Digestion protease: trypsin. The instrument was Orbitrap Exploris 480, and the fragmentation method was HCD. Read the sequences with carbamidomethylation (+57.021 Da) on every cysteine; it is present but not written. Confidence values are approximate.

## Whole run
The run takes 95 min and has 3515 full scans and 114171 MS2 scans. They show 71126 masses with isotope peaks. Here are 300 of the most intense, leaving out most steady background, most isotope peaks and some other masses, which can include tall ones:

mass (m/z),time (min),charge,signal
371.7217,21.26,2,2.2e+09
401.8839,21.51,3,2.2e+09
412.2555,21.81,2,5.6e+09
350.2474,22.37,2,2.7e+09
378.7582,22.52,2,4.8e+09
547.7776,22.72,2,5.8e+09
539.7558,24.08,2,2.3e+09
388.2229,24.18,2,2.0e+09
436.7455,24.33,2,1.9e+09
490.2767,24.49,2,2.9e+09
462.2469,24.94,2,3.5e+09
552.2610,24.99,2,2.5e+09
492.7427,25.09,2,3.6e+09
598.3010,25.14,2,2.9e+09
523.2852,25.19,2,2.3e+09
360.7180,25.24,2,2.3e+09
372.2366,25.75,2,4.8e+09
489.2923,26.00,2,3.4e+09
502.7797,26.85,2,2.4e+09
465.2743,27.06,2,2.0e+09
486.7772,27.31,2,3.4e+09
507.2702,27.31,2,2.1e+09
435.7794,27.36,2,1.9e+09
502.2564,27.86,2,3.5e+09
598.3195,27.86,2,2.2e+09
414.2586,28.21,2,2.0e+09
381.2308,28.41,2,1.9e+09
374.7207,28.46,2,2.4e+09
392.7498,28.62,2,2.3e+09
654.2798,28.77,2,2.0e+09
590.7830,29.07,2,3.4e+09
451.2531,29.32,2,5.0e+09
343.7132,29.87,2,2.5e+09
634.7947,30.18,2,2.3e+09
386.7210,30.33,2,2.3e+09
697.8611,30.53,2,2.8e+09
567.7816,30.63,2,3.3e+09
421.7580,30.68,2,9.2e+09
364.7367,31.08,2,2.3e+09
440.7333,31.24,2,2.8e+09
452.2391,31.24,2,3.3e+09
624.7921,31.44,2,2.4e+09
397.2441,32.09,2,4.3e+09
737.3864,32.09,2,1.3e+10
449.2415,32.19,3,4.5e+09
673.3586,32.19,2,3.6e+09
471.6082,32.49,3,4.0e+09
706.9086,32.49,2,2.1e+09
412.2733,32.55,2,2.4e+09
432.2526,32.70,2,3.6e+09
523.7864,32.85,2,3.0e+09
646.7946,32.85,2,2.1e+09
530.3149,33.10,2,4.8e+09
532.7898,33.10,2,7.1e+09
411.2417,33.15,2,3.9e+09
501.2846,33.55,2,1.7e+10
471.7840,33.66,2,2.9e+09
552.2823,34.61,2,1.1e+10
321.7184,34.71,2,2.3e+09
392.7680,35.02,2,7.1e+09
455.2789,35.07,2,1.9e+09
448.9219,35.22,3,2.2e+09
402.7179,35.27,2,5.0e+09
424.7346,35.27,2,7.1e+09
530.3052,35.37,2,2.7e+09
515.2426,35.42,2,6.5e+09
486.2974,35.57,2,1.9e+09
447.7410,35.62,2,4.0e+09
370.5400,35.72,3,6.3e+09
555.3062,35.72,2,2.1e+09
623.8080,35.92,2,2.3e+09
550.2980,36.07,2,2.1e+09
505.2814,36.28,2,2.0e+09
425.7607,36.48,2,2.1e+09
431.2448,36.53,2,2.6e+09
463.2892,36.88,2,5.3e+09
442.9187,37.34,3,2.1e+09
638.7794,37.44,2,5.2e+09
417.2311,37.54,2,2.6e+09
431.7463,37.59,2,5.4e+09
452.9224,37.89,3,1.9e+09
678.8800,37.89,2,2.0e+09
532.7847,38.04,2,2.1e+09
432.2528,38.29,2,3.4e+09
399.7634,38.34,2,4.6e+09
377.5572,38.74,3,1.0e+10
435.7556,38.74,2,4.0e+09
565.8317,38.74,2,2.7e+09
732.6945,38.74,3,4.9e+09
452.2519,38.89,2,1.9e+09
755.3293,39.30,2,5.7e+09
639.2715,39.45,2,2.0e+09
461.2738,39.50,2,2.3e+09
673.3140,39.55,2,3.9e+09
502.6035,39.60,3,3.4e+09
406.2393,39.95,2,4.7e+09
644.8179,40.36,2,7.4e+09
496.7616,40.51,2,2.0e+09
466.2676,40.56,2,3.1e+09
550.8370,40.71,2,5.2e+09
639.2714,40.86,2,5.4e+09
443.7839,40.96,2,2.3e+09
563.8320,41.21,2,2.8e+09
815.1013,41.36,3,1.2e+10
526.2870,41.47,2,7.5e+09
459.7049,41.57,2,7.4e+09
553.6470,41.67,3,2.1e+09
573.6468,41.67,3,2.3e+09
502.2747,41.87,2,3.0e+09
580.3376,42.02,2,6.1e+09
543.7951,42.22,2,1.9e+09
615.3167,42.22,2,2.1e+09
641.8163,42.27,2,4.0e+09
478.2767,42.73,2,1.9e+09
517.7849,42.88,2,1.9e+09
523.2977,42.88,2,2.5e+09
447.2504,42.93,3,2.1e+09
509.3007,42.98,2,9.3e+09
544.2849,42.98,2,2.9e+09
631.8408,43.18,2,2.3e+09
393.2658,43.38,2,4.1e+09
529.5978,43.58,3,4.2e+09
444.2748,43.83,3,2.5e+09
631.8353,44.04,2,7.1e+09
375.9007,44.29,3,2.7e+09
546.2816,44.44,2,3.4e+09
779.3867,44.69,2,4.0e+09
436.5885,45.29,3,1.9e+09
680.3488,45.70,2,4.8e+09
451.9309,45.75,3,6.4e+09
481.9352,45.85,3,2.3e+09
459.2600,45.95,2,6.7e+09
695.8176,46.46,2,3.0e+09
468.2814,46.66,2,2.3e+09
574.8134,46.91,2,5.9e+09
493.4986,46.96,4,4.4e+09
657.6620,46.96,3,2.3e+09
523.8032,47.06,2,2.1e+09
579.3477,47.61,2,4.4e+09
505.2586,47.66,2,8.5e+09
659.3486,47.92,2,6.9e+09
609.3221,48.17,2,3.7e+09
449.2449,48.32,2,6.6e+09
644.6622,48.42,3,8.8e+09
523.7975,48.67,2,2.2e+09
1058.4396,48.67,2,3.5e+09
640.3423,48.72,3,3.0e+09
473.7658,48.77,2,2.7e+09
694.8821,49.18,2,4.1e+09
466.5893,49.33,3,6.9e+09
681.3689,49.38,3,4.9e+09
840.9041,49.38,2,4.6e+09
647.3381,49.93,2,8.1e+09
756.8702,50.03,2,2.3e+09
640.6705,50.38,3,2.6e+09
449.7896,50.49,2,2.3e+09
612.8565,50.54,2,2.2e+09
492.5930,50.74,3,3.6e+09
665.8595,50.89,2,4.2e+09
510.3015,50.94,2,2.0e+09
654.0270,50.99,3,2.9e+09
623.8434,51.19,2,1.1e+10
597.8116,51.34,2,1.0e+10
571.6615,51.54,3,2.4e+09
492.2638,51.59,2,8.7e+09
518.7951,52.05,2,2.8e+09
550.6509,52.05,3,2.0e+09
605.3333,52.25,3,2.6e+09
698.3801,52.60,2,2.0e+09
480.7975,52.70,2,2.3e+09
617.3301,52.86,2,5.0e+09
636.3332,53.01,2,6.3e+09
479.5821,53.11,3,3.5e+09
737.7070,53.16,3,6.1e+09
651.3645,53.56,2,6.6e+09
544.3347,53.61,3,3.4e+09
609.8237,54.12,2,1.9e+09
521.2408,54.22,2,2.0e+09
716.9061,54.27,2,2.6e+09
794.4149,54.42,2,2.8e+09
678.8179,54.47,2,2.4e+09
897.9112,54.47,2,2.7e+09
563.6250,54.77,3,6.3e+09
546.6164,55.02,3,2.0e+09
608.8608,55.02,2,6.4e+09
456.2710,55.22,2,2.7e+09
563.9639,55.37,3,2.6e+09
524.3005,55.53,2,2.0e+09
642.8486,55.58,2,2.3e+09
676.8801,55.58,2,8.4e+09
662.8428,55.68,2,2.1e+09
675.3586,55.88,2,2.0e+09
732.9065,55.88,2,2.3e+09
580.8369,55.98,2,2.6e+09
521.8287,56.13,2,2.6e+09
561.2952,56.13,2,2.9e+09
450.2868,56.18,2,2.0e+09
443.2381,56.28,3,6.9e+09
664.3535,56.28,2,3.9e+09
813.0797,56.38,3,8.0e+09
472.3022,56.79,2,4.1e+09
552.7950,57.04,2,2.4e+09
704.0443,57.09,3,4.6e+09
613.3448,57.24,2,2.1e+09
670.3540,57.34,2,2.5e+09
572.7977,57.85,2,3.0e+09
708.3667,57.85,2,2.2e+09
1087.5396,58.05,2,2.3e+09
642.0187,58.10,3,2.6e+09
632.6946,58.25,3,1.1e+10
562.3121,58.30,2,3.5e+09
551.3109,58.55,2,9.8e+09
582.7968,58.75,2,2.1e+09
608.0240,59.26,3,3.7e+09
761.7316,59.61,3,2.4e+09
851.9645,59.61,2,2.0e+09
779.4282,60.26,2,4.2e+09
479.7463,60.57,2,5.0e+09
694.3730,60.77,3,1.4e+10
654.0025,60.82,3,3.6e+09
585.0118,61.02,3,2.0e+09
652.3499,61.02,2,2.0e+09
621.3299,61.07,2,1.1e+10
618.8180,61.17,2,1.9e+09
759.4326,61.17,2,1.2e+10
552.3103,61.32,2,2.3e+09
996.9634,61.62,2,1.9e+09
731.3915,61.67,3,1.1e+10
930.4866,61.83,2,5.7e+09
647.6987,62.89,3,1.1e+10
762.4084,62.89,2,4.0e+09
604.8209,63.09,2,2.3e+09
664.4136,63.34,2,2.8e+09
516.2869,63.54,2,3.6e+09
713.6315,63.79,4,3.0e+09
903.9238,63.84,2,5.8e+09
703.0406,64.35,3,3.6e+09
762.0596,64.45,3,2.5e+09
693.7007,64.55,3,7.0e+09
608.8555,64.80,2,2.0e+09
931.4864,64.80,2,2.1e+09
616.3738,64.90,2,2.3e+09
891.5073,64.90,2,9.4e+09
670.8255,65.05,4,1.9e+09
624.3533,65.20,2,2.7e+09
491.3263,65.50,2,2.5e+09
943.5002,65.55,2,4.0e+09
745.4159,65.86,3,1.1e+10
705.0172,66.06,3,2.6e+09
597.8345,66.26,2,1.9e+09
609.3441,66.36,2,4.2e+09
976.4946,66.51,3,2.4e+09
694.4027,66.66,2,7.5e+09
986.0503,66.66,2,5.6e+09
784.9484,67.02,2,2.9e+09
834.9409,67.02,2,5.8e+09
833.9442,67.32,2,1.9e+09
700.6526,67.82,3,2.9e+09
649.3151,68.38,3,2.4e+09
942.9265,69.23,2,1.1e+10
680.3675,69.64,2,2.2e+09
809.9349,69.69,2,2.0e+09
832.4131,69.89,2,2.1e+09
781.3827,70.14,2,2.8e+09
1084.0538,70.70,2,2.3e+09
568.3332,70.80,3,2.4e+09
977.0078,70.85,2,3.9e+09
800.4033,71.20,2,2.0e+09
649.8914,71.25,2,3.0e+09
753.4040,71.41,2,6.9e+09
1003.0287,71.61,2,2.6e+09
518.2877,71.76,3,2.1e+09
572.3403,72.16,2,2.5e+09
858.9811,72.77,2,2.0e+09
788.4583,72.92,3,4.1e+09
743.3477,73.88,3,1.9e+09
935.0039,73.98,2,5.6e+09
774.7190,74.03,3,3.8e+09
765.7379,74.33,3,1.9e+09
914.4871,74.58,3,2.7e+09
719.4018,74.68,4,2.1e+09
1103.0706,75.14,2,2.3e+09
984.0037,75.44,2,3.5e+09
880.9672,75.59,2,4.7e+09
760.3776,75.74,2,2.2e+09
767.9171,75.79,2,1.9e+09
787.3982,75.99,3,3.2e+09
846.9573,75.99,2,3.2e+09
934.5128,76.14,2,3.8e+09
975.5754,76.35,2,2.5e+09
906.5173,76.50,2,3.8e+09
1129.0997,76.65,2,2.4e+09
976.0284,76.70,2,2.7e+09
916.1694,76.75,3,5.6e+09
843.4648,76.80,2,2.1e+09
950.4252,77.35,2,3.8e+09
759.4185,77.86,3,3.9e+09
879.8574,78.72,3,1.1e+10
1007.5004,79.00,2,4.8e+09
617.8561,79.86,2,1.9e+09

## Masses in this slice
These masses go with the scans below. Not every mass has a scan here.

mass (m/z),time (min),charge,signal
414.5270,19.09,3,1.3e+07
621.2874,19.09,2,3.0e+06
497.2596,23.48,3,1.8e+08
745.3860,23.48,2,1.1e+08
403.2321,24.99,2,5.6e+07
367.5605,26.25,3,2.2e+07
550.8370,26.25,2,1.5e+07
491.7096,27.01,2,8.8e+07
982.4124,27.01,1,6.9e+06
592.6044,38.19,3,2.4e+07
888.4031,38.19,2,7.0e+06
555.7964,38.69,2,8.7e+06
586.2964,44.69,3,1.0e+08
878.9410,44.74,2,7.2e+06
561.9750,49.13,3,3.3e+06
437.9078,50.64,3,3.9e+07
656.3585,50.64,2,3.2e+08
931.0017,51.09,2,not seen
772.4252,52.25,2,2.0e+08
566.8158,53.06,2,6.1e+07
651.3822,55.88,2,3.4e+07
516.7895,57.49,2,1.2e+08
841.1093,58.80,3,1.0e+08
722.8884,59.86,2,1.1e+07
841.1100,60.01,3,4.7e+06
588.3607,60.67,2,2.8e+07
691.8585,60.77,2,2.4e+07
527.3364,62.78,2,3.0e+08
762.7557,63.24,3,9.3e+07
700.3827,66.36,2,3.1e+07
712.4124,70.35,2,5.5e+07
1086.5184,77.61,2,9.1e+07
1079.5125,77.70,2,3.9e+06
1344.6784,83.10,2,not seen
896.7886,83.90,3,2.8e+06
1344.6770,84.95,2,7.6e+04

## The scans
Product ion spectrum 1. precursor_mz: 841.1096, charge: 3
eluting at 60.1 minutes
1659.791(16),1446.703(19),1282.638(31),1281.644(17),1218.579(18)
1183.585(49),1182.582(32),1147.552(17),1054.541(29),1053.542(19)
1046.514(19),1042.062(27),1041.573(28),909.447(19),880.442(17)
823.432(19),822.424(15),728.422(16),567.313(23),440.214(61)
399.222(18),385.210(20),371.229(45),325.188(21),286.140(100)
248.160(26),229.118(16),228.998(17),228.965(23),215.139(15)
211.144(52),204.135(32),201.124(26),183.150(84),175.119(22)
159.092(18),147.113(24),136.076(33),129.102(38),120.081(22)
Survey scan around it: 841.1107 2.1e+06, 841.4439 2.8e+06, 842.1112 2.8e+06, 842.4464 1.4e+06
Leading candidate: PINDPLIVNVEVATHSGTITSDTK
Assignment confidence: confident, 99%
Annotation:
a2 183.150
b4 440.214
b2 211.144
y1-H2O 129.102
y20++ 1041.573
y2 248.160
y1 147.113
b3 325.188
y10 1046.514
y9 909.447
y14 1446.703
y12 1218.579
internal VEVA 399.222
y11 1147.552
y16 1659.791
y8 822.424

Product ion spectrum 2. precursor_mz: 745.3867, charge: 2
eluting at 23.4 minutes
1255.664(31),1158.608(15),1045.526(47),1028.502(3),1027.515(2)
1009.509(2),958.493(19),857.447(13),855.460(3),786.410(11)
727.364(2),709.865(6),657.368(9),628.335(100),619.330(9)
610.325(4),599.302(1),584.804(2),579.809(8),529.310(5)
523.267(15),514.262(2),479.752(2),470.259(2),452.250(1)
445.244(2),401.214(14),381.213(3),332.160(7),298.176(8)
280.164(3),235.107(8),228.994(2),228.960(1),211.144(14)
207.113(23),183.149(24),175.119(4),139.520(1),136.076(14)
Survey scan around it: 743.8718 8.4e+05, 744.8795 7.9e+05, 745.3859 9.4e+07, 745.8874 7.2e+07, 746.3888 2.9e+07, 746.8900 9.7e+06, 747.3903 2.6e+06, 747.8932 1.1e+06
Leading candidate: AYPLSTAEQKPER
Assignment confidence: confident, 99%
Annotation:
y11++ 628.335
y9 1045.526
y11 1255.664
internal PL-CO 183.149
a2 207.113
y8 958.493
y9++ 523.267
y10 1158.608
internal PL 211.144
imm(Y) 136.076
y3 401.214
y7 857.447
y6 786.410
y5 657.368
y11-H2O++ 619.330
y10++ 579.809
b2 235.107
internal PLS 298.176
b3 332.160
y12++ 709.865
y4 529.310
y1 175.119
y9-NH3 1028.502
internal PLS-H2O 280.164
y9-H2O 1027.515
b11-H2O++ 584.804
y8++ 479.752
b5-H2O 514.262
internal PLSTA 470.259
b4 445.244
internal PLSTAE 599.302

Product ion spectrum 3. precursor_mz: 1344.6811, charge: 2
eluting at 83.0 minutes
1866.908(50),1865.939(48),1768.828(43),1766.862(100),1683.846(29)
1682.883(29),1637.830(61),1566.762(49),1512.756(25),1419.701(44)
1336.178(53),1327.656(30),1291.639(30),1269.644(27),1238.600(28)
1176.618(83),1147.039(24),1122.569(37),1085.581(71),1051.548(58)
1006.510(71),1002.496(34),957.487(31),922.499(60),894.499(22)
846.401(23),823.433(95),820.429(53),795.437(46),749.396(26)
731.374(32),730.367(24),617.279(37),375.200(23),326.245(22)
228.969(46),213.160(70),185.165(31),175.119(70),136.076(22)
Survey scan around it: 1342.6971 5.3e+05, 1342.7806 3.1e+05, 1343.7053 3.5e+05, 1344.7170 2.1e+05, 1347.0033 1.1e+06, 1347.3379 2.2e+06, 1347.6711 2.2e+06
Leading candidate: no peptide assigned

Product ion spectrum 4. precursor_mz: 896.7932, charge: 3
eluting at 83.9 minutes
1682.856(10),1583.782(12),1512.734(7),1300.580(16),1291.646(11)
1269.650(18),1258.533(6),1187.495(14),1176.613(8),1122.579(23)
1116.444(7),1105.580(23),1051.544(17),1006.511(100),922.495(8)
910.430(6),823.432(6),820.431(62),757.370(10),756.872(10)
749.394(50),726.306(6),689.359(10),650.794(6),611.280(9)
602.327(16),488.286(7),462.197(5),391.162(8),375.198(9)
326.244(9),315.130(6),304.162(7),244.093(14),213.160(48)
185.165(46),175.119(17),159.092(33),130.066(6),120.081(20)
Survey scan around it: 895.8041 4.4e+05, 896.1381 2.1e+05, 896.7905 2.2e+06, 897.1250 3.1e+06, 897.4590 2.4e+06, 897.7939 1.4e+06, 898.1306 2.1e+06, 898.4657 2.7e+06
Leading candidate: not identified

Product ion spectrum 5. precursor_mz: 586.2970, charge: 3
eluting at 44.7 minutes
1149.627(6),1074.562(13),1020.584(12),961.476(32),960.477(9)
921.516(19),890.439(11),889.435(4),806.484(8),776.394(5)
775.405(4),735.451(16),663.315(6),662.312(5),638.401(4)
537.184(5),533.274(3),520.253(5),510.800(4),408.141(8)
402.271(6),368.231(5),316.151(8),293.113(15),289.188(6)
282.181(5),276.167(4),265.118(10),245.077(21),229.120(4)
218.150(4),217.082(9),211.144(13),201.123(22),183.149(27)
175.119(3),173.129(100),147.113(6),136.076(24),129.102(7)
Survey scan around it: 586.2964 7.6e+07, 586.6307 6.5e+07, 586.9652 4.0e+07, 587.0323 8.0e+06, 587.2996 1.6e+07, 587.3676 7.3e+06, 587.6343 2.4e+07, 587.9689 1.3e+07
Leading candidate: SLDEYEVDAPHVIAAK
Assignment confidence: confident, 99%
Annotation:
a2 173.129
imm(Y) 136.076
b2 201.123
internal DE 245.077
y9 921.516
y7 735.451
internal EY 293.113
y10 1020.584
internal EY-CO 265.118
internal DE-CO 217.082
y8 806.484
b3 316.151
internal DEY 408.141
y1-H2O 129.102
y1 147.113
y3 289.188
y11 1149.627
y4 402.271
y7++ 368.231
internal DEYE 537.184
y2 218.150
y10++ 510.800
y6 638.401
internal LD 229.120

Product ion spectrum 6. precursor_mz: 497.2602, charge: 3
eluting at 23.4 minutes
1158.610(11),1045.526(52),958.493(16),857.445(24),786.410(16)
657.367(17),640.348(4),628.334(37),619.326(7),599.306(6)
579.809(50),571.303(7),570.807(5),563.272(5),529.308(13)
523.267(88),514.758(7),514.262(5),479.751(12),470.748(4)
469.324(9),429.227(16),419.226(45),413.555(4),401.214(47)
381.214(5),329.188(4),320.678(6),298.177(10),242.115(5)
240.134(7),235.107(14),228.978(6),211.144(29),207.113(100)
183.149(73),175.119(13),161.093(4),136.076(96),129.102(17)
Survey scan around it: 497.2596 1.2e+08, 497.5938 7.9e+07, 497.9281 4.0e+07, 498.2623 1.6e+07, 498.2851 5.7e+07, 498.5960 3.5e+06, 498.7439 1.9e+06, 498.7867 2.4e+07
Same neutral mass as scan 2, in a different charge state and at about the same time. Shared peaks include scan 2's y7, y8, y8++, y9, y9++, y10, y10++ and y11++.
Leading candidate: AYPLSTAEQKPER
Assignment confidence: confident, 99%
Annotation:
a2 207.113
imm(Y) 136.076
y9++ 523.267
internal PL-CO 183.149
y9 1045.526
y10++ 579.809
y3 401.214
y11+++ 419.226
y11++ 628.334
internal PL 211.144
y7 857.445
y5 657.367
y6 786.410
y8 958.493
y7++ 429.227
b2 235.107
y1 175.119
y4 529.308
y8++ 479.751
y10 1158.610
internal PLS 298.177
y9-NH3++ 514.758
y11-H2O++ 619.326
y5-NH3++ 320.678
internal PLSTAE 599.306
y10-H2O++ 570.807
b5-H2O 514.262
y8-H2O++ 470.748
y5++ 329.188

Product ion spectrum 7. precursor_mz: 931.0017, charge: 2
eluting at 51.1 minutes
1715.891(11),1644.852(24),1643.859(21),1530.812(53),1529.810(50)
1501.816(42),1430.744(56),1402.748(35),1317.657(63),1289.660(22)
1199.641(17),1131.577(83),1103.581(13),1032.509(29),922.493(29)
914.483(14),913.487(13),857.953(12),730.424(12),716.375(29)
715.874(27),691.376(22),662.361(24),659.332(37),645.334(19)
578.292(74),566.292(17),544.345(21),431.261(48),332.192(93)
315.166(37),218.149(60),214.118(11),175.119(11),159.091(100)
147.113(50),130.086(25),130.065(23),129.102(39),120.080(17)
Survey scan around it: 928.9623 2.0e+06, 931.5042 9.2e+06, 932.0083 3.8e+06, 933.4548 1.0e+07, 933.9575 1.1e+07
Leading candidate: FSGTIRPGSEVWLVNAK
Assignment confidence: confident, 99%
Annotation:
imm(W) 159.091
y3 332.192
b11 1131.577
b12 1317.657
y2 218.149
b13 1430.744
b14 iso1 1530.812
b14 1529.810
y1 147.113
y4 431.261
a14 1501.816
y1-H2O 129.102
y3-NH3 315.166
b12++ 659.332
a13 1402.748
b10 1032.509
b13++ iso1 716.375
parent-NH3++ 922.493
b13++ 715.874
y1-NH3 130.086
b6 662.361
b15 iso1 1644.852
a12 1289.660
y5 544.345
b15 1643.859
b6-NH3 645.334
imm(F) 120.080
y11 1199.641
b11++ 566.292
a11 1103.581
y6 730.424
b16++ 857.953
internal VN 214.118

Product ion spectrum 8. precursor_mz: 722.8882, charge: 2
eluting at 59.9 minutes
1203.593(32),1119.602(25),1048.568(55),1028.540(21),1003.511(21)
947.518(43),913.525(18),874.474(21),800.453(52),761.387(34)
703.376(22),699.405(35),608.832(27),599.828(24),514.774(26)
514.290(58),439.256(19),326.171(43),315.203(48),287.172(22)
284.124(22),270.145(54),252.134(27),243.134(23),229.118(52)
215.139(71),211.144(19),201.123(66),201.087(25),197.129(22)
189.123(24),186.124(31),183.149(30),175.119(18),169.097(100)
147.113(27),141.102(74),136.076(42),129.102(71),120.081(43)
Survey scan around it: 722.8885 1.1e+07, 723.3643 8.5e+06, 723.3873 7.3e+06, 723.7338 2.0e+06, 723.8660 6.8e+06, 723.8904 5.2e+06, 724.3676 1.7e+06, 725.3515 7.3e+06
Leading candidate: IDPATFTGKPIDLG
Assignment confidence: confident, 99%
Annotation:
a2 201.123
y5 514.290
y10 1048.568
internal PAT 270.145
y8 800.453
b2 229.118
imm(F) 120.081
y9 947.518
b3 326.171
y7 699.405
y12++ 608.832
internal PAT-H2O 252.134
b10++ 514.774
y11 1119.602
y2 189.123
y12-H2O++ 599.828
internal DPA 284.124
internal TGK 287.172
b10 1028.540
internal PIDL 439.256

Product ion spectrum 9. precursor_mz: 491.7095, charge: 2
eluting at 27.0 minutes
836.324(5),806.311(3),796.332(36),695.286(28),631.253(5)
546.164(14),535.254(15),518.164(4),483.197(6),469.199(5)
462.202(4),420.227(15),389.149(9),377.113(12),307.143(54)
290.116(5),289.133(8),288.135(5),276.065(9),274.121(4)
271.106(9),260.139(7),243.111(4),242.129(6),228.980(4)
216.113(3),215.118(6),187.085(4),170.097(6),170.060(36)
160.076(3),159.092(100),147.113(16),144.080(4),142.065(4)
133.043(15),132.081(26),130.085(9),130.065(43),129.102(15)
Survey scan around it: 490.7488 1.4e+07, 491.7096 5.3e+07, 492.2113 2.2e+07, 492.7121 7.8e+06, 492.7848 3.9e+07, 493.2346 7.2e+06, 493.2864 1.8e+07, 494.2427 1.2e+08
Leading candidate: WTCDICK
Assignment confidence: confident, 99%
Annotation:
imm(W) 159.092
y2 307.143
y6 796.332
y5 695.286
y1 147.113
imm(C(cam)) 133.043
y3 420.227
y4 535.254
y1-H2O 129.102
internal TCD 377.113
internal CD 276.065
y1-NH3 130.085
internal CDI 389.149
y2-H2O 289.133
a2 260.139
parent-NH3++ 483.197
b2 288.135
y2-NH3 290.116
internal IC 274.121

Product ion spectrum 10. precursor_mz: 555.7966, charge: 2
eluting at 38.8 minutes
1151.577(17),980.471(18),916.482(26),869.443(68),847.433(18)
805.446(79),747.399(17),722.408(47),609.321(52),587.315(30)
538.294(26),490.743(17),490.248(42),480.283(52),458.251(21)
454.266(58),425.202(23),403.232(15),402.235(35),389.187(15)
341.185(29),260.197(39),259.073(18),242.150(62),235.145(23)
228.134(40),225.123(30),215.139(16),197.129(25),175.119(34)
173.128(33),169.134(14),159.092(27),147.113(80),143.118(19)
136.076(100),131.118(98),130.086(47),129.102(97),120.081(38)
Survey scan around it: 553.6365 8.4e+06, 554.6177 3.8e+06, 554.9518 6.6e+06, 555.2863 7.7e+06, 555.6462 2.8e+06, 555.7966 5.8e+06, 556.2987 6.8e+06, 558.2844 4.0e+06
Leading candidate: LQM[+15.9949]IEGYLK
Assignment confidence: confident, 99%
Annotation:
imm(Y) 136.076
y1-H2O 129.102
y1 147.113
y7-CH4SO 805.446
y7 869.443
b2 242.150
y5 609.321
y4 480.283
y1-NH3 130.086
y6 722.408
y8-H2O++ 490.248
y2 260.197
b2-NH3 225.123
y8-NH3 980.471
y8-NH3++ 490.743
b3 389.187

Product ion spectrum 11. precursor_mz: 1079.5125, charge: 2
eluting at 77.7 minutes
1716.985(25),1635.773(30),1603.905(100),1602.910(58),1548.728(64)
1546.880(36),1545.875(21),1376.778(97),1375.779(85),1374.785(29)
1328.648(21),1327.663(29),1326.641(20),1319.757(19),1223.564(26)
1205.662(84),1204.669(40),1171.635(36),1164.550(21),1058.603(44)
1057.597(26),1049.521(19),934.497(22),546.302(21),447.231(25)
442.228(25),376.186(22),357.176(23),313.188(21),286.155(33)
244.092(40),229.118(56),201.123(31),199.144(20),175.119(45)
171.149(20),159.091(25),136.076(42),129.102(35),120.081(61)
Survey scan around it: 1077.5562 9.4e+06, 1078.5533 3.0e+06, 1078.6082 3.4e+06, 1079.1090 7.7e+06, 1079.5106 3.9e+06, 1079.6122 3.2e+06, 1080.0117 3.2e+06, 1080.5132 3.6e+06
Leading candidate: VEFFSPTWDDIEEQIFR
Assignment confidence: confident, 99%
Annotation:
y12 1548.728
imm(F) 120.081
b2 229.118
y1 175.119
a2 201.123
y13 1635.773
imm(W) 159.091
b3 376.186
y7 934.497
y4-NH3 546.302
y9 1164.550
y8 1049.521

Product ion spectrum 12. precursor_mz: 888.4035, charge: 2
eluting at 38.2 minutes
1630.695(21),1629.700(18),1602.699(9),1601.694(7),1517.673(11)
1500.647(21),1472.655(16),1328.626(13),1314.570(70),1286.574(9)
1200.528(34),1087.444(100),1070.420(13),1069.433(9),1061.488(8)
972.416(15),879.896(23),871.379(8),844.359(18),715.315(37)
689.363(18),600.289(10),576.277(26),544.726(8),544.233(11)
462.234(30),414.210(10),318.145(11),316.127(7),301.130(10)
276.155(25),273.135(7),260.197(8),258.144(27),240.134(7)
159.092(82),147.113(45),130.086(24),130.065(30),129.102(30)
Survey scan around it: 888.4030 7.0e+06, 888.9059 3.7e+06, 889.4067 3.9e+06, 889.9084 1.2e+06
Leading candidate: REQWDEQDINWEK
Assignment confidence: confident, 99%
Annotation:
b8 1087.444
imm(W) 159.092
b10 1314.570
y1 147.113
b5 715.315
b9 1200.528
y1-H2O 129.102
y3 462.234
y2-H2O 258.144
y4 576.277
y2 276.155
y1-NH3 130.086
parent-NH3++ 879.896
b12 iso1 1630.695
b11 1500.647
y5 689.363
b6 844.359
b12 1629.700
y11-H2O 1472.655
b7 972.416
b8-NH3 1070.420
b4 600.289
b3 414.210
internal NW 301.130
b8-H2O 1069.433
a10 1286.574
y12-H2O iso1 1602.699
y8 1061.488
internal NW-CO 273.135
internal WE 316.127
y12-H2O 1601.694

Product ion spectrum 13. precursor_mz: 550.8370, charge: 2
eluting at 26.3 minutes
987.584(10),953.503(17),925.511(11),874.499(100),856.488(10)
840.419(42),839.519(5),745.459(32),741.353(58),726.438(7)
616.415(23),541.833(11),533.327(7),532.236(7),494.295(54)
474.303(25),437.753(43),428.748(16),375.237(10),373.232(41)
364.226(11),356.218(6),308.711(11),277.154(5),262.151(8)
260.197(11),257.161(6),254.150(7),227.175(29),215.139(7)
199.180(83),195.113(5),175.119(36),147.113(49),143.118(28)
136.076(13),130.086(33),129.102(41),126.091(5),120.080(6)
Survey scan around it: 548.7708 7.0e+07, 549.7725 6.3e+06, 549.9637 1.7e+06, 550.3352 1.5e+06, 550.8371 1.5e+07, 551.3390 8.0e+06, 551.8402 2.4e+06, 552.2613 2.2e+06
Leading candidate: LIEEK[+14.0157]VISR
Assignment confidence: fairly confident, 90%
Annotation:
y7 874.499
a2 199.180
y8++ 494.295
y7++ 437.753
y6++ 373.232
y1 175.119
y6 745.459
b2 227.175
y4 474.303
y5 616.415
y7-H2O++ 428.748
y5++ 308.711
y6-H2O++ 364.226
parent-H2O++ 541.833
y7-H2O 856.488
y8 987.584
y3 375.237
y2 262.151
b6 726.438
b3 356.218
b7 839.519

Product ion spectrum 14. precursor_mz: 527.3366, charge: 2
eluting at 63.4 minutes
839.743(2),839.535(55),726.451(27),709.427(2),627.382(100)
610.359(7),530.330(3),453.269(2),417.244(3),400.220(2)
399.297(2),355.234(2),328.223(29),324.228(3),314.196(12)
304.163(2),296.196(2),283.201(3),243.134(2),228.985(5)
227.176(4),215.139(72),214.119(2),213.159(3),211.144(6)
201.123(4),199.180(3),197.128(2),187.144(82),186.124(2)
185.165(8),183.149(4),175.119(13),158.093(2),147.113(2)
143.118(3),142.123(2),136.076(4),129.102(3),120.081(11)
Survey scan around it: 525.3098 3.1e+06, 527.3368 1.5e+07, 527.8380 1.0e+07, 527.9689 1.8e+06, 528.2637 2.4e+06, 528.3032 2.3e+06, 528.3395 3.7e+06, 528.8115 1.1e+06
Leading candidate: TLLVPLLER
Assignment confidence: confident, 99%
Annotation:
y5 627.382
a2 187.144
b2 215.139
y7 839.535
b3 328.223
y6 726.451
y1 175.119
y5++ 314.196
internal LV-CO 185.165
y5-NH3 610.359
internal PL 211.144
internal LL 227.176
internal PL-CO 183.149
internal LV 213.159
y4 530.330
internal PLL 324.228
y3 417.244
internal LL-CO 199.180
y3-NH3 400.220
internal LE 243.134
y6-NH3 709.427
y1-NH3 158.093
internal PLLE 453.269
b2-H2O 197.128
y2 304.163

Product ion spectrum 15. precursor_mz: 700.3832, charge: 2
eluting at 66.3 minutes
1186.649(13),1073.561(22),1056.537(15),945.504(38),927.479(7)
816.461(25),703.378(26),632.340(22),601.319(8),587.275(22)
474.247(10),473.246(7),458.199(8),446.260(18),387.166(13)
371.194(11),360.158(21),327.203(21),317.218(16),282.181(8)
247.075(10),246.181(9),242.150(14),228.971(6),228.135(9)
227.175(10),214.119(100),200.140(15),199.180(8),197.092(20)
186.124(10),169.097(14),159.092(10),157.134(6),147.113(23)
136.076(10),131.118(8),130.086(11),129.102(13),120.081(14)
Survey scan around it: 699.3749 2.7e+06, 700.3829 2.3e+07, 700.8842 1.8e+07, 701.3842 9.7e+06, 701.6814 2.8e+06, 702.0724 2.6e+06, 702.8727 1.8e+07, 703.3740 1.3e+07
Leading candidate: VNLQELAWEAVK
Assignment confidence: confident, 99%
Annotation:
b2 214.119
y8 945.504
y6 703.378
y7 816.461
y1 147.113
y5 632.340
y9 1073.561
b3 327.203
b2-NH3 197.092
y4 446.260
y3 317.218
y9-NH3 1056.537
internal NL-CO 200.140
internal LQ 242.150
y1-H2O 129.102
y10 1186.649
internal AWE 387.166
y1-NH3 130.086
internal LQE 371.194
imm(W) 159.092
a2 186.124
y2 246.181
internal NL 228.135

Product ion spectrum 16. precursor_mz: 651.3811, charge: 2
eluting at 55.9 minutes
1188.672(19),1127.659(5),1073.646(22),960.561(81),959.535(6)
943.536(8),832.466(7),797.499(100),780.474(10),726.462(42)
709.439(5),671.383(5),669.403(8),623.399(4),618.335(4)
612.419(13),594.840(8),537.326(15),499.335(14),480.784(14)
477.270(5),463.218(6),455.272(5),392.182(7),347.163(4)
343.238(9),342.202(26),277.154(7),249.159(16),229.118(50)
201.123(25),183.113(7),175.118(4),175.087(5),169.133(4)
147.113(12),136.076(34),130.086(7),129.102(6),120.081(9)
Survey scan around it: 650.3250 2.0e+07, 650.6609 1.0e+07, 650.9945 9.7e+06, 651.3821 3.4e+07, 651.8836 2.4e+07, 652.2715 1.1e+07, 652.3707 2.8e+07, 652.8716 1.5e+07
Leading candidate: LDLYANIRPVK
Assignment confidence: confident, 99%
Annotation:
y7 797.499
y8 960.561
b2 229.118
y6 726.462
imm(Y) 136.076
b3 342.202
a2 201.123
y9 1073.646
y10 1188.672
internal LY-CO 249.159
y9++ 537.326
y8++ 480.784
y4 499.335
y5 612.419
y1 147.113
y7-NH3 780.474
y3 343.238
y10++ 594.840
y8-NH3 943.536
internal LY 277.154
y1-NH3 130.086
internal DLY 392.182
b8 959.535
y1-H2O 129.102
internal DLYA 463.218
internal ANIR 455.272
y6-NH3 709.439

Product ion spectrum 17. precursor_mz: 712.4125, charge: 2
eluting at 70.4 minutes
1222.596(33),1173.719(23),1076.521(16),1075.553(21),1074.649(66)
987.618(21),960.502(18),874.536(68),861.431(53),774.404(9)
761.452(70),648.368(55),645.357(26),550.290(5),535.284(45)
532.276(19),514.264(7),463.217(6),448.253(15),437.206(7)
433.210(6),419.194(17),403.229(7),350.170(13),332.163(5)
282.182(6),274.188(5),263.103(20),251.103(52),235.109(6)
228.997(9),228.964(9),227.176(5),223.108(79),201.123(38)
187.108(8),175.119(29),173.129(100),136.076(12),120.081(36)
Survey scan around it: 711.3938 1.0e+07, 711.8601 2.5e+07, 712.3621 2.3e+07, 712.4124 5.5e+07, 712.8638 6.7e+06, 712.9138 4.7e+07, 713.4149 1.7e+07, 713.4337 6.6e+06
Leading candidate: SYVSLLLLSSSVR
Assignment confidence: confident, 99%
Annotation:
internal SL-CO 173.129
a2 223.108
y7 761.452
y8 874.536
y10 1074.649
y6 648.368
b2 251.103
y5 535.284
internal SL 201.123
y1 175.119
b6-H2O 645.357
y11 1173.719
y9 987.618
b5-H2O 532.276
b4-H2O 419.194
y4 448.253
b3 350.170
imm(Y) 136.076
internal VS 187.108
b4 437.206
y2 274.188
b5 550.290
b3-H2O 332.163
internal LL 227.176

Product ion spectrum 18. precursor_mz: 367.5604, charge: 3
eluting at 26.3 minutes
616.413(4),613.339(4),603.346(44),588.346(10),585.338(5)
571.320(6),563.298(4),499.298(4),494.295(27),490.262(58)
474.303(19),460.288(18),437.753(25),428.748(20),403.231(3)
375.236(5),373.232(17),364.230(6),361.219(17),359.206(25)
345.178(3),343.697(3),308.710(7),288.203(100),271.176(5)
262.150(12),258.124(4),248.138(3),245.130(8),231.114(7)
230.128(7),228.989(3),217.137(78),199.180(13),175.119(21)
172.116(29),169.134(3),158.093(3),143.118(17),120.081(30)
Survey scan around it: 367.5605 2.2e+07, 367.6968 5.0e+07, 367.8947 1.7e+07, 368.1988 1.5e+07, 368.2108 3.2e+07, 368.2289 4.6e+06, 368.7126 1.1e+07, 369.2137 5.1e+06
Same neutral mass as scan 13, at another charge and at about the same time. Shared peaks include that scan's y2, y3, y4, y5, y5++, y6++, y7++ and y8++.
Leading candidate: LIEEK[+14.0157]VISR
Assignment confidence: fairly confident, 90%
Annotation:
y8++ 494.295
y7++ 437.753
y1 175.119
y7-H2O++ 428.748
y4 474.303
y6++ 373.232
a2 199.180
y2 262.150
y5++ 308.710
y6-H2O++ 364.230
y3 375.236
y5 616.413
y1-NH3 158.093

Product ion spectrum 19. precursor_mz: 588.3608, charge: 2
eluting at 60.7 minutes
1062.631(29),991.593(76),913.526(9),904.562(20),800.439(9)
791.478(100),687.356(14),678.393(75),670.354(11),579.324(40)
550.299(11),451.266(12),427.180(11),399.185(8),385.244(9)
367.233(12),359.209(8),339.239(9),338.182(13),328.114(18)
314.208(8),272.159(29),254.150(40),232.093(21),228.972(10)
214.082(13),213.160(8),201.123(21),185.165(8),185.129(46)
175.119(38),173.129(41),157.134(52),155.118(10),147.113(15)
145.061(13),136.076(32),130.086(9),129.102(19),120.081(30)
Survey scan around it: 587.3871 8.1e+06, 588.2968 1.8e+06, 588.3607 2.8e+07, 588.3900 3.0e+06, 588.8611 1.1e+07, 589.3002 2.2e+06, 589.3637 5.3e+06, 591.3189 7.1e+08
Leading candidate: LASILVQLYR
Assignment confidence: confident, 99%
Annotation:
y6 791.478
y8 991.593
y5 678.393
a2 157.134
b2 185.129
internal SI-CO 173.129
y4 579.324
b3-H2O 254.150
y1 175.119
imm(Y) 136.076
y9 1062.631
b3 272.159
internal SI 201.123
y7 904.562
y2 338.182
b4-H2O 367.233
y3 451.266
b4 385.244
internal LV 213.160
internal LV-CO 185.165
internal SIL 314.208

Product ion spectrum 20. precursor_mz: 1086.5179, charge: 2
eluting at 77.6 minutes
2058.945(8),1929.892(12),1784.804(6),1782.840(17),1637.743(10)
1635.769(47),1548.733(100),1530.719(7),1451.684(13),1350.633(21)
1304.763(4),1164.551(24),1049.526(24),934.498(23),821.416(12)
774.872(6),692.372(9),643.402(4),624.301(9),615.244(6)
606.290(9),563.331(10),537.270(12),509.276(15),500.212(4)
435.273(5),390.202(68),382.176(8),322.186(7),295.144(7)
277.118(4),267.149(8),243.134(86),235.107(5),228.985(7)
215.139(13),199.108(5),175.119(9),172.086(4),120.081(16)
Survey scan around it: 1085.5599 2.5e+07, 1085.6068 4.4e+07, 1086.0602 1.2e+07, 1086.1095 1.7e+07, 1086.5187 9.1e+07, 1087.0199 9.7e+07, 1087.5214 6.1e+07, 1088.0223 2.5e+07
Relative to scan 11, this peptide measures about 14.01 Da heavier. Recurring here: that scan's y1, y7, y8, y9, y12 and y13. Moved by the same mass: scan 11's b2 to 243.134, b3 to 390.202.
Leading candidate: VE[+14.0157]FFSPTWDDIEEQIFR
Assignment confidence: fairly confident, 85%
Annotation:
y12 1548.733
b2 243.134
b3 390.202
y13 1635.769
y9 1164.551
y8 1049.526
y7 934.498
y10 1350.633
y14 1782.840
imm(F) 120.081
a4 509.276
a2 215.139
y11 1451.684
y15 1929.892
y6 821.416
b4 537.270
y4 563.331
y5 692.372
b5 624.301
y1 175.119
b5-H2O 606.290
internal FFS 382.176
internal FF-CO 267.149
internal FF 295.144
y12-H2O 1530.719
y2 322.186
y12++ 774.872
internal PTWDD 615.244
internal FS 235.107
y3 435.273
internal PT 199.108
internal PTWD 500.212

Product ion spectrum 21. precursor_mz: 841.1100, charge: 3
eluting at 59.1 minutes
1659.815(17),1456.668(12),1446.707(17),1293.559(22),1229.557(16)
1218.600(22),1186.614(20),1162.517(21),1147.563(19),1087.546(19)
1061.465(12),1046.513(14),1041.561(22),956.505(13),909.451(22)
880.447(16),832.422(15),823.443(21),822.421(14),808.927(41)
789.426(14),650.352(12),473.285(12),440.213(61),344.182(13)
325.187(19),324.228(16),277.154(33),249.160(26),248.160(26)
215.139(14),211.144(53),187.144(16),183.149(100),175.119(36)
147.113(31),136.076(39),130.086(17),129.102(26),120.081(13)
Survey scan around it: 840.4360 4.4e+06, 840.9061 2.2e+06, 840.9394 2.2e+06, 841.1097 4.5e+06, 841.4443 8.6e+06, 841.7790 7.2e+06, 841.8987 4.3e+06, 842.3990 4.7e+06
The same precursor as scan 1. Shared peaks include that scan's y8, y9, y10, y11, y12, y14, y16 and y20++.
Leading candidate: PINDPLIVNVEVATHSGTITSDTK
Assignment confidence: confident, 99%
Annotation:
a2 183.149
b4 440.213
b2 211.144
y1 147.113
y1-H2O 129.102
y2 248.160
y20++ 1041.561
y9 909.451
y12 1218.600
b3 325.187
y11 1147.563
y14 1446.707
y1-NH3 130.086
y16 1659.815
internal PLI 324.228
internal TI-CO 187.144
y8 822.421
y10 1046.513
internal TI 215.139
b6 650.352

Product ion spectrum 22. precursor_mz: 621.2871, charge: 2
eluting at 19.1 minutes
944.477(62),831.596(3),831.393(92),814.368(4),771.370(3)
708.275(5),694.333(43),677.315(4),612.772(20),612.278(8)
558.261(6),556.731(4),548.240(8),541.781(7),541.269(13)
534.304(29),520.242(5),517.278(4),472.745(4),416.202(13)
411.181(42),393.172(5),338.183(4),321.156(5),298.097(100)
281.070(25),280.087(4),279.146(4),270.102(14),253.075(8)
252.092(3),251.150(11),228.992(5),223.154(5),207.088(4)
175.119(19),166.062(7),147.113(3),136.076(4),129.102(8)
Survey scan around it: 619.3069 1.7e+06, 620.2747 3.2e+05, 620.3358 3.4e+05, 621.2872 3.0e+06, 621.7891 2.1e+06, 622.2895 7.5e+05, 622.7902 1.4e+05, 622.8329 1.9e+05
Leading candidate: CHLHCPVYR
Assignment confidence: confident, 99%
Annotation:
b2 298.097
y6 831.393
y7 944.477
y5 694.333
b3 411.181
y4 534.304
parent-NH3++ 612.772
y1 175.119
a2 270.102
y6++ 416.202
y8++ 541.269
internal HL 251.150
b4 548.240
parent-H2O++ 612.278
internal HL-CO 223.154
y2-NH3 321.156
b3-H2O 393.172
b5 708.275
a4 520.242
y2 338.183
y7++ 472.745
y6-NH3 814.368
b2-H2O 280.087
imm(Y) 136.076
y4-NH3 517.278

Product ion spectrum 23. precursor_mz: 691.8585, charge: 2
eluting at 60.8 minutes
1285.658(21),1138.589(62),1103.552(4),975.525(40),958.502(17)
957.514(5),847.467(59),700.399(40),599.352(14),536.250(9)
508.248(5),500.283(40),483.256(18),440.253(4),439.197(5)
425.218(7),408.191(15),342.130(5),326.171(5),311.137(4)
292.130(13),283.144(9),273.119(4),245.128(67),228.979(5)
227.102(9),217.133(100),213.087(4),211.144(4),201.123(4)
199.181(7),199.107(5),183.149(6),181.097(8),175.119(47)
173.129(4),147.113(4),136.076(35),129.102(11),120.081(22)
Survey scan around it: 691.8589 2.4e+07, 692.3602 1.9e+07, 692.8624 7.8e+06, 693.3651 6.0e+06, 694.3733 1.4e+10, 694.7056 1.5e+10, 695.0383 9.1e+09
Leading candidate: PFYQFTVPIDR
Assignment confidence: confident, 99%
Annotation:
a2 217.133
b2 245.128
y9 1138.589
y7 847.467
y1 175.119
y8 975.525
y4 500.283
y6 700.399
imm(Y) 136.076
imm(F) 120.081
y10 1285.658
y4-NH3 483.256
y8-NH3 958.502
b3 408.191
y5 599.352
internal YQ 292.130
internal FY-CO 283.144
b4 536.250
internal PI-CO 183.149
internal FYQ 439.197
y8-H2O 957.514
internal PID 326.171
internal FY 311.137
internal PI 211.144
internal TV 201.123
internal TV-CO 173.129
y2-NH3 273.119

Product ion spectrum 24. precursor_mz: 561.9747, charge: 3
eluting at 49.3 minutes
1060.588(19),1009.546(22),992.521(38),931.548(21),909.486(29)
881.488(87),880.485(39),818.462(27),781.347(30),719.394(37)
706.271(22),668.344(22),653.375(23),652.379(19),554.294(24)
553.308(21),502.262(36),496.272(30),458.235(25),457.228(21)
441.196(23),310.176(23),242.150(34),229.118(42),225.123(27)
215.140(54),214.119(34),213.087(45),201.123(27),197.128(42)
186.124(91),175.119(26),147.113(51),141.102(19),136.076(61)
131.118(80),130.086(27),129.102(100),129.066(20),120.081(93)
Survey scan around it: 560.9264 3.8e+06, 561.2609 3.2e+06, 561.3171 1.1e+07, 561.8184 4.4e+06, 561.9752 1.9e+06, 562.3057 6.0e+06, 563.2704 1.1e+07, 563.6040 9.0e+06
Leading candidate: QIAPDVELVDTDLKK
Assignment confidence: fairly confident, 90%
Annotation:
y1-H2O 129.102
y1 147.113
y6 719.394
b2 242.150
b2-NH3 225.123
y7 818.462
y1-NH3 130.086
y8 931.548
y9 1060.588

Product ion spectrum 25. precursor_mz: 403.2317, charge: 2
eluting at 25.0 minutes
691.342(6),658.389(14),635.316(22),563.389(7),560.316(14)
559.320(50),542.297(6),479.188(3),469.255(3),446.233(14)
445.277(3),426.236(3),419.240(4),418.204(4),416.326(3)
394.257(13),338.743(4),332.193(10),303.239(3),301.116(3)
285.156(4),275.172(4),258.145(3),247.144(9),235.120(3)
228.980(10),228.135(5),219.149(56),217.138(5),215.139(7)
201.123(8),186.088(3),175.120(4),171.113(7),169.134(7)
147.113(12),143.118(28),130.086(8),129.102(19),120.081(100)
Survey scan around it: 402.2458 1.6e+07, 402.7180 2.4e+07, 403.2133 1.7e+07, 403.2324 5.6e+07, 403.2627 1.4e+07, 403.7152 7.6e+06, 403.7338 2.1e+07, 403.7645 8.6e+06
Leading candidate: FVLNGQK
Assignment confidence: confident, 99%
Annotation:
imm(F) 120.081
a2 219.149
y5 559.320
y1-H2O 129.102
y4 446.233
y6 658.389
y1 147.113
y3 332.193
b2 247.144
y1-NH3 130.086
y5-NH3 542.297
internal LN 228.135
internal LNG 285.156
y2 275.172
internal GQ 186.088
y2-NH3 258.145

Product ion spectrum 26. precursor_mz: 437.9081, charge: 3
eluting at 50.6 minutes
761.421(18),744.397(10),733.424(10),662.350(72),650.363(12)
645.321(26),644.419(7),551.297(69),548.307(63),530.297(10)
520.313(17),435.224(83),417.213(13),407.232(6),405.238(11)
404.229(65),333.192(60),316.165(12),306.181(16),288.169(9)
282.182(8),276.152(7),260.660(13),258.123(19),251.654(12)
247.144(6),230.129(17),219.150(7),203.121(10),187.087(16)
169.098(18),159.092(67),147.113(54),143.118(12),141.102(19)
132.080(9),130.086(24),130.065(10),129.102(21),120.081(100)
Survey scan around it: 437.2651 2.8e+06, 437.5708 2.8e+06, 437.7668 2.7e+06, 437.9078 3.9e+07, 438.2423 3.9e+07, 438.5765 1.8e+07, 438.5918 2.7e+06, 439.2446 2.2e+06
Leading candidate: K[+14.0157]YEINVFAWK
Assignment confidence: fairly confident, 90%
Annotation:
imm(F) 120.081
b3 435.224
b5 662.350
y4 551.297
imm(W) 159.092
y3 404.229
b4 548.307
y2 333.192
y1 147.113
b5-NH3 645.321
y1-NH3 130.086
y1-H2O 129.102
internal AW 258.123
b6 761.421
internal AW-CO 230.129
a4 520.313
b2 306.181
b3-H2O 417.213
y2-NH3 316.165
y5 650.363
b4-H2O 530.297
a6 733.424
b6-NH3 744.397
b2-H2O 288.169
y4++ 276.152
internal VF-CO 219.150
internal VF 247.144
a3 407.232

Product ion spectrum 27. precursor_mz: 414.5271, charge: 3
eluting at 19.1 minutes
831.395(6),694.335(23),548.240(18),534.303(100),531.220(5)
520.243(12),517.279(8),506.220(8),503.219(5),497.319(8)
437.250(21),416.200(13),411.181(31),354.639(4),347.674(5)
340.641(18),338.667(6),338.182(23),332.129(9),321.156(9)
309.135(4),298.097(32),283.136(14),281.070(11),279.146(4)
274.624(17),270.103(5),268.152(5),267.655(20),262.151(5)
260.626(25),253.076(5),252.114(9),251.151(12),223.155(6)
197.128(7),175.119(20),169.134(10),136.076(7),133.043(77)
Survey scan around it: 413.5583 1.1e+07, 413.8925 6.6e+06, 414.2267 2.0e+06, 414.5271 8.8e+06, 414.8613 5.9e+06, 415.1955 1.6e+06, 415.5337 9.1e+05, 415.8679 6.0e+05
The same neutral mass as scan 22, at another charge and at about the same time. Shared peaks include that scan's b3, b4, y1, y2, y4, y5, y6 and y6++.
Leading candidate: CHLHCPVYR
Assignment confidence: confident, 99%
Annotation:
y4 534.303
a1 133.043
b2 298.097
b3 411.181
y2 338.182
y5 694.335
y3 437.250
y1 175.119
y4++ 267.655
b4 548.240
b4++ 274.624
y6++ 416.200
internal HL 251.151
a4 520.243
internal PV-CO 169.134
y2-NH3 321.156
y4-NH3 517.279
imm(Y) 136.076
internal PV 197.128
y6 831.395
internal HL-CO 223.155
y5++ 347.674
a2 270.103
b5++ 354.639

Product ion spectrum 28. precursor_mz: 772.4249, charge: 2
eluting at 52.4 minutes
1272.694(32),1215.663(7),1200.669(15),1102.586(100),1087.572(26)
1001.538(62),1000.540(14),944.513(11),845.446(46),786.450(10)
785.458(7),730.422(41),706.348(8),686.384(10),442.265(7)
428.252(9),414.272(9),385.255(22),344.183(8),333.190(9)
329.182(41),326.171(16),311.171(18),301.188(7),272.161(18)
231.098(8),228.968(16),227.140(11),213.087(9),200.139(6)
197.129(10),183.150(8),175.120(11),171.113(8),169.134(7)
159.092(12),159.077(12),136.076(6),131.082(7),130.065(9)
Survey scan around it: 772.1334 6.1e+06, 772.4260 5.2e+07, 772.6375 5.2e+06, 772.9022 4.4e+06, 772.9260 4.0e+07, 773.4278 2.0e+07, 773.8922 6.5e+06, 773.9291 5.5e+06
Leading candidate: ETILSSQVVSDPLR
Assignment confidence: fairly confident, 90%
Annotation:
y10 1087.572
y3 385.255
b3-H2O 326.171
y11 1200.669
y9 1000.540
y1 175.120
y6 686.384
b2-H2O 213.087
b3 344.183
b2 231.098
y7 785.458

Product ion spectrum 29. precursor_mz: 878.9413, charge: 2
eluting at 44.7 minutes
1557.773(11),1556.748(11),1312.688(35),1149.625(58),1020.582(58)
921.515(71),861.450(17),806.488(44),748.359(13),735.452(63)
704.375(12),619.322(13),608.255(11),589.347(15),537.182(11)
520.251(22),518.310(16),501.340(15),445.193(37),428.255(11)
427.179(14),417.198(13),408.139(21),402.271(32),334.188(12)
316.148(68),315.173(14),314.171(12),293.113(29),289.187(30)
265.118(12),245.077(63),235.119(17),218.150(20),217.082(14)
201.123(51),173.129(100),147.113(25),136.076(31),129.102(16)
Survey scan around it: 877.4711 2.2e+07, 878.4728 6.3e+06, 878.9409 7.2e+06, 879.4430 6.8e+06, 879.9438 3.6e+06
The same neutral mass as scan 5, at another charge and at about the same time. Shared peaks include that scan's y2, y3, y4, y7, y8, y9, y10 and y11.
Leading candidate: SLDEYEVDAPHVIAAK
Assignment confidence: confident, 99%
Annotation:
a2 173.129
y9 921.515
b3 316.148
y7 735.452
internal DE 245.077
y10 1020.582
y11 1149.625
b2 201.123
y8 806.488
b4 445.193
y12 1312.688
y4 402.271
imm(Y) 136.076
y3 289.187
internal EY 293.113
y1 147.113
internal DEY 408.139
y2 218.150
internal PH 235.119
y1-H2O 129.102
internal PHVIA 518.310
internal PHVIAA 589.347
y5 501.340
internal DE-CO 217.082
b4-H2O 427.179
a4 417.198
internal EY-CO 265.118
internal PHV 334.188
internal DEYE 537.182
y14 1556.748
b5 608.255

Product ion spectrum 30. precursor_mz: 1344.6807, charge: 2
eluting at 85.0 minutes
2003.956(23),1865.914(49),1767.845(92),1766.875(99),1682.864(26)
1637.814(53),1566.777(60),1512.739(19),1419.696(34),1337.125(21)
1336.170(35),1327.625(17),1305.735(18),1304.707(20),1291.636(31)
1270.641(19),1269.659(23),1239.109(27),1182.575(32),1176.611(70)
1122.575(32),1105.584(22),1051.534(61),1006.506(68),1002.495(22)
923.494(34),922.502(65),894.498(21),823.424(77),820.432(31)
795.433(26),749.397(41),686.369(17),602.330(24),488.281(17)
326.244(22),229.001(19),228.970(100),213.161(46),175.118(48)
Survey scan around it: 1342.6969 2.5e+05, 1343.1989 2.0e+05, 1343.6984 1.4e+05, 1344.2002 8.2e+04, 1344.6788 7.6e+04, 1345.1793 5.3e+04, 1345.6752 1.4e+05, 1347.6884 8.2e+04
Leading candidate: no peptide assigned

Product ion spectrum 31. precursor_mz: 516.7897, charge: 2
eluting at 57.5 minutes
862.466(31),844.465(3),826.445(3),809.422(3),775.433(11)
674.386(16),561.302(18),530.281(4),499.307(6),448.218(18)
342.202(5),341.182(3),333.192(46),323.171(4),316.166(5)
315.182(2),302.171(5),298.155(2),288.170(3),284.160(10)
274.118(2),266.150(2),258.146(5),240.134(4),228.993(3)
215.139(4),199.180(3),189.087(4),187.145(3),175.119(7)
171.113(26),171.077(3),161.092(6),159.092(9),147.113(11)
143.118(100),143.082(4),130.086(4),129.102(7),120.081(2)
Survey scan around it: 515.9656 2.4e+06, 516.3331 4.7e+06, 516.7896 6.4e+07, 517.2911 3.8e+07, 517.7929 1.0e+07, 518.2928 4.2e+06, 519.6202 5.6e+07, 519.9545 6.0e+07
Leading candidate: GLSTLIDWK
Assignment confidence: confident, 99%
Annotation:
a2 143.118
y2 333.192
y7 862.466
b2 171.113
y3 448.218
y4 561.302
y5 674.386
y6 775.433
y1 147.113
internal LST-H2O 284.160
imm(W) 159.092
y1-H2O 129.102
internal ST-CO 161.092
internal LST 302.171
internal LID 342.202
b3 258.146
y2-NH3 316.166
b3-H2O 240.134
internal ST 189.087
y1-NH3 130.086
internal TL 215.139
b4-H2O 341.182
internal ST-H2O 171.077
internal TL-CO 187.145
y2-H2O 315.182

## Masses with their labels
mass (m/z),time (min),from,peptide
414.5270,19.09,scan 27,CHLHCPVYR
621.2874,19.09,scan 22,CHLHCPVYR
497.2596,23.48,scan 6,AYPLSTAEQKPER
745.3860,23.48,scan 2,AYPLSTAEQKPER
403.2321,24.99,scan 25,FVLNGQK
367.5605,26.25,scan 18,LIEEK[+14.0157]VISR
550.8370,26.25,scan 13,LIEEK[+14.0157]VISR
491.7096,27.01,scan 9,WTCDICK
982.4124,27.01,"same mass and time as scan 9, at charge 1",WTCDICK
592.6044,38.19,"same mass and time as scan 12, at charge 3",REQWDEQDINWEK
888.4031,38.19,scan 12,REQWDEQDINWEK
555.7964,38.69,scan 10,LQM[+15.9949]IEGYLK
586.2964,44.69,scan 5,SLDEYEVDAPHVIAAK
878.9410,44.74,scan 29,SLDEYEVDAPHVIAAK
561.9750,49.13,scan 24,QIAPDVELVDTDLKK
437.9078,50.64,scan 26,K[+14.0157]YEINVFAWK
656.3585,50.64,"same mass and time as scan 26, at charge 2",K[+14.0157]YEINVFAWK
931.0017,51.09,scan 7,FSGTIRPGSEVWLVNAK
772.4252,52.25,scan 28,ETILSSQVVSDPLR
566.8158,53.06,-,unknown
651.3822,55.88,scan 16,LDLYANIRPVK
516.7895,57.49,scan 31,GLSTLIDWK
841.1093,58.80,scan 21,PINDPLIVNVEVATHSGTITSDTK
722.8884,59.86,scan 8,IDPATFTGKPIDLG
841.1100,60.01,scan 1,PINDPLIVNVEVATHSGTITSDTK
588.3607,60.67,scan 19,LASILVQLYR
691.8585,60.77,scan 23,PFYQFTVPIDR
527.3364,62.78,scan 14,TLLVPLLER
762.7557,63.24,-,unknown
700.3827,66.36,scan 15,VNLQELAWEAVK
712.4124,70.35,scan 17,SYVSLLLLSSSVR
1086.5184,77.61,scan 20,VE[+14.0157]FFSPTWDDIEEQIFR
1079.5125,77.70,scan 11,VEFFSPTWDDIEEQIFR
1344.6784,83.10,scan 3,unknown
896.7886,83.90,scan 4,unknown
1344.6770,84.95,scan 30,unknown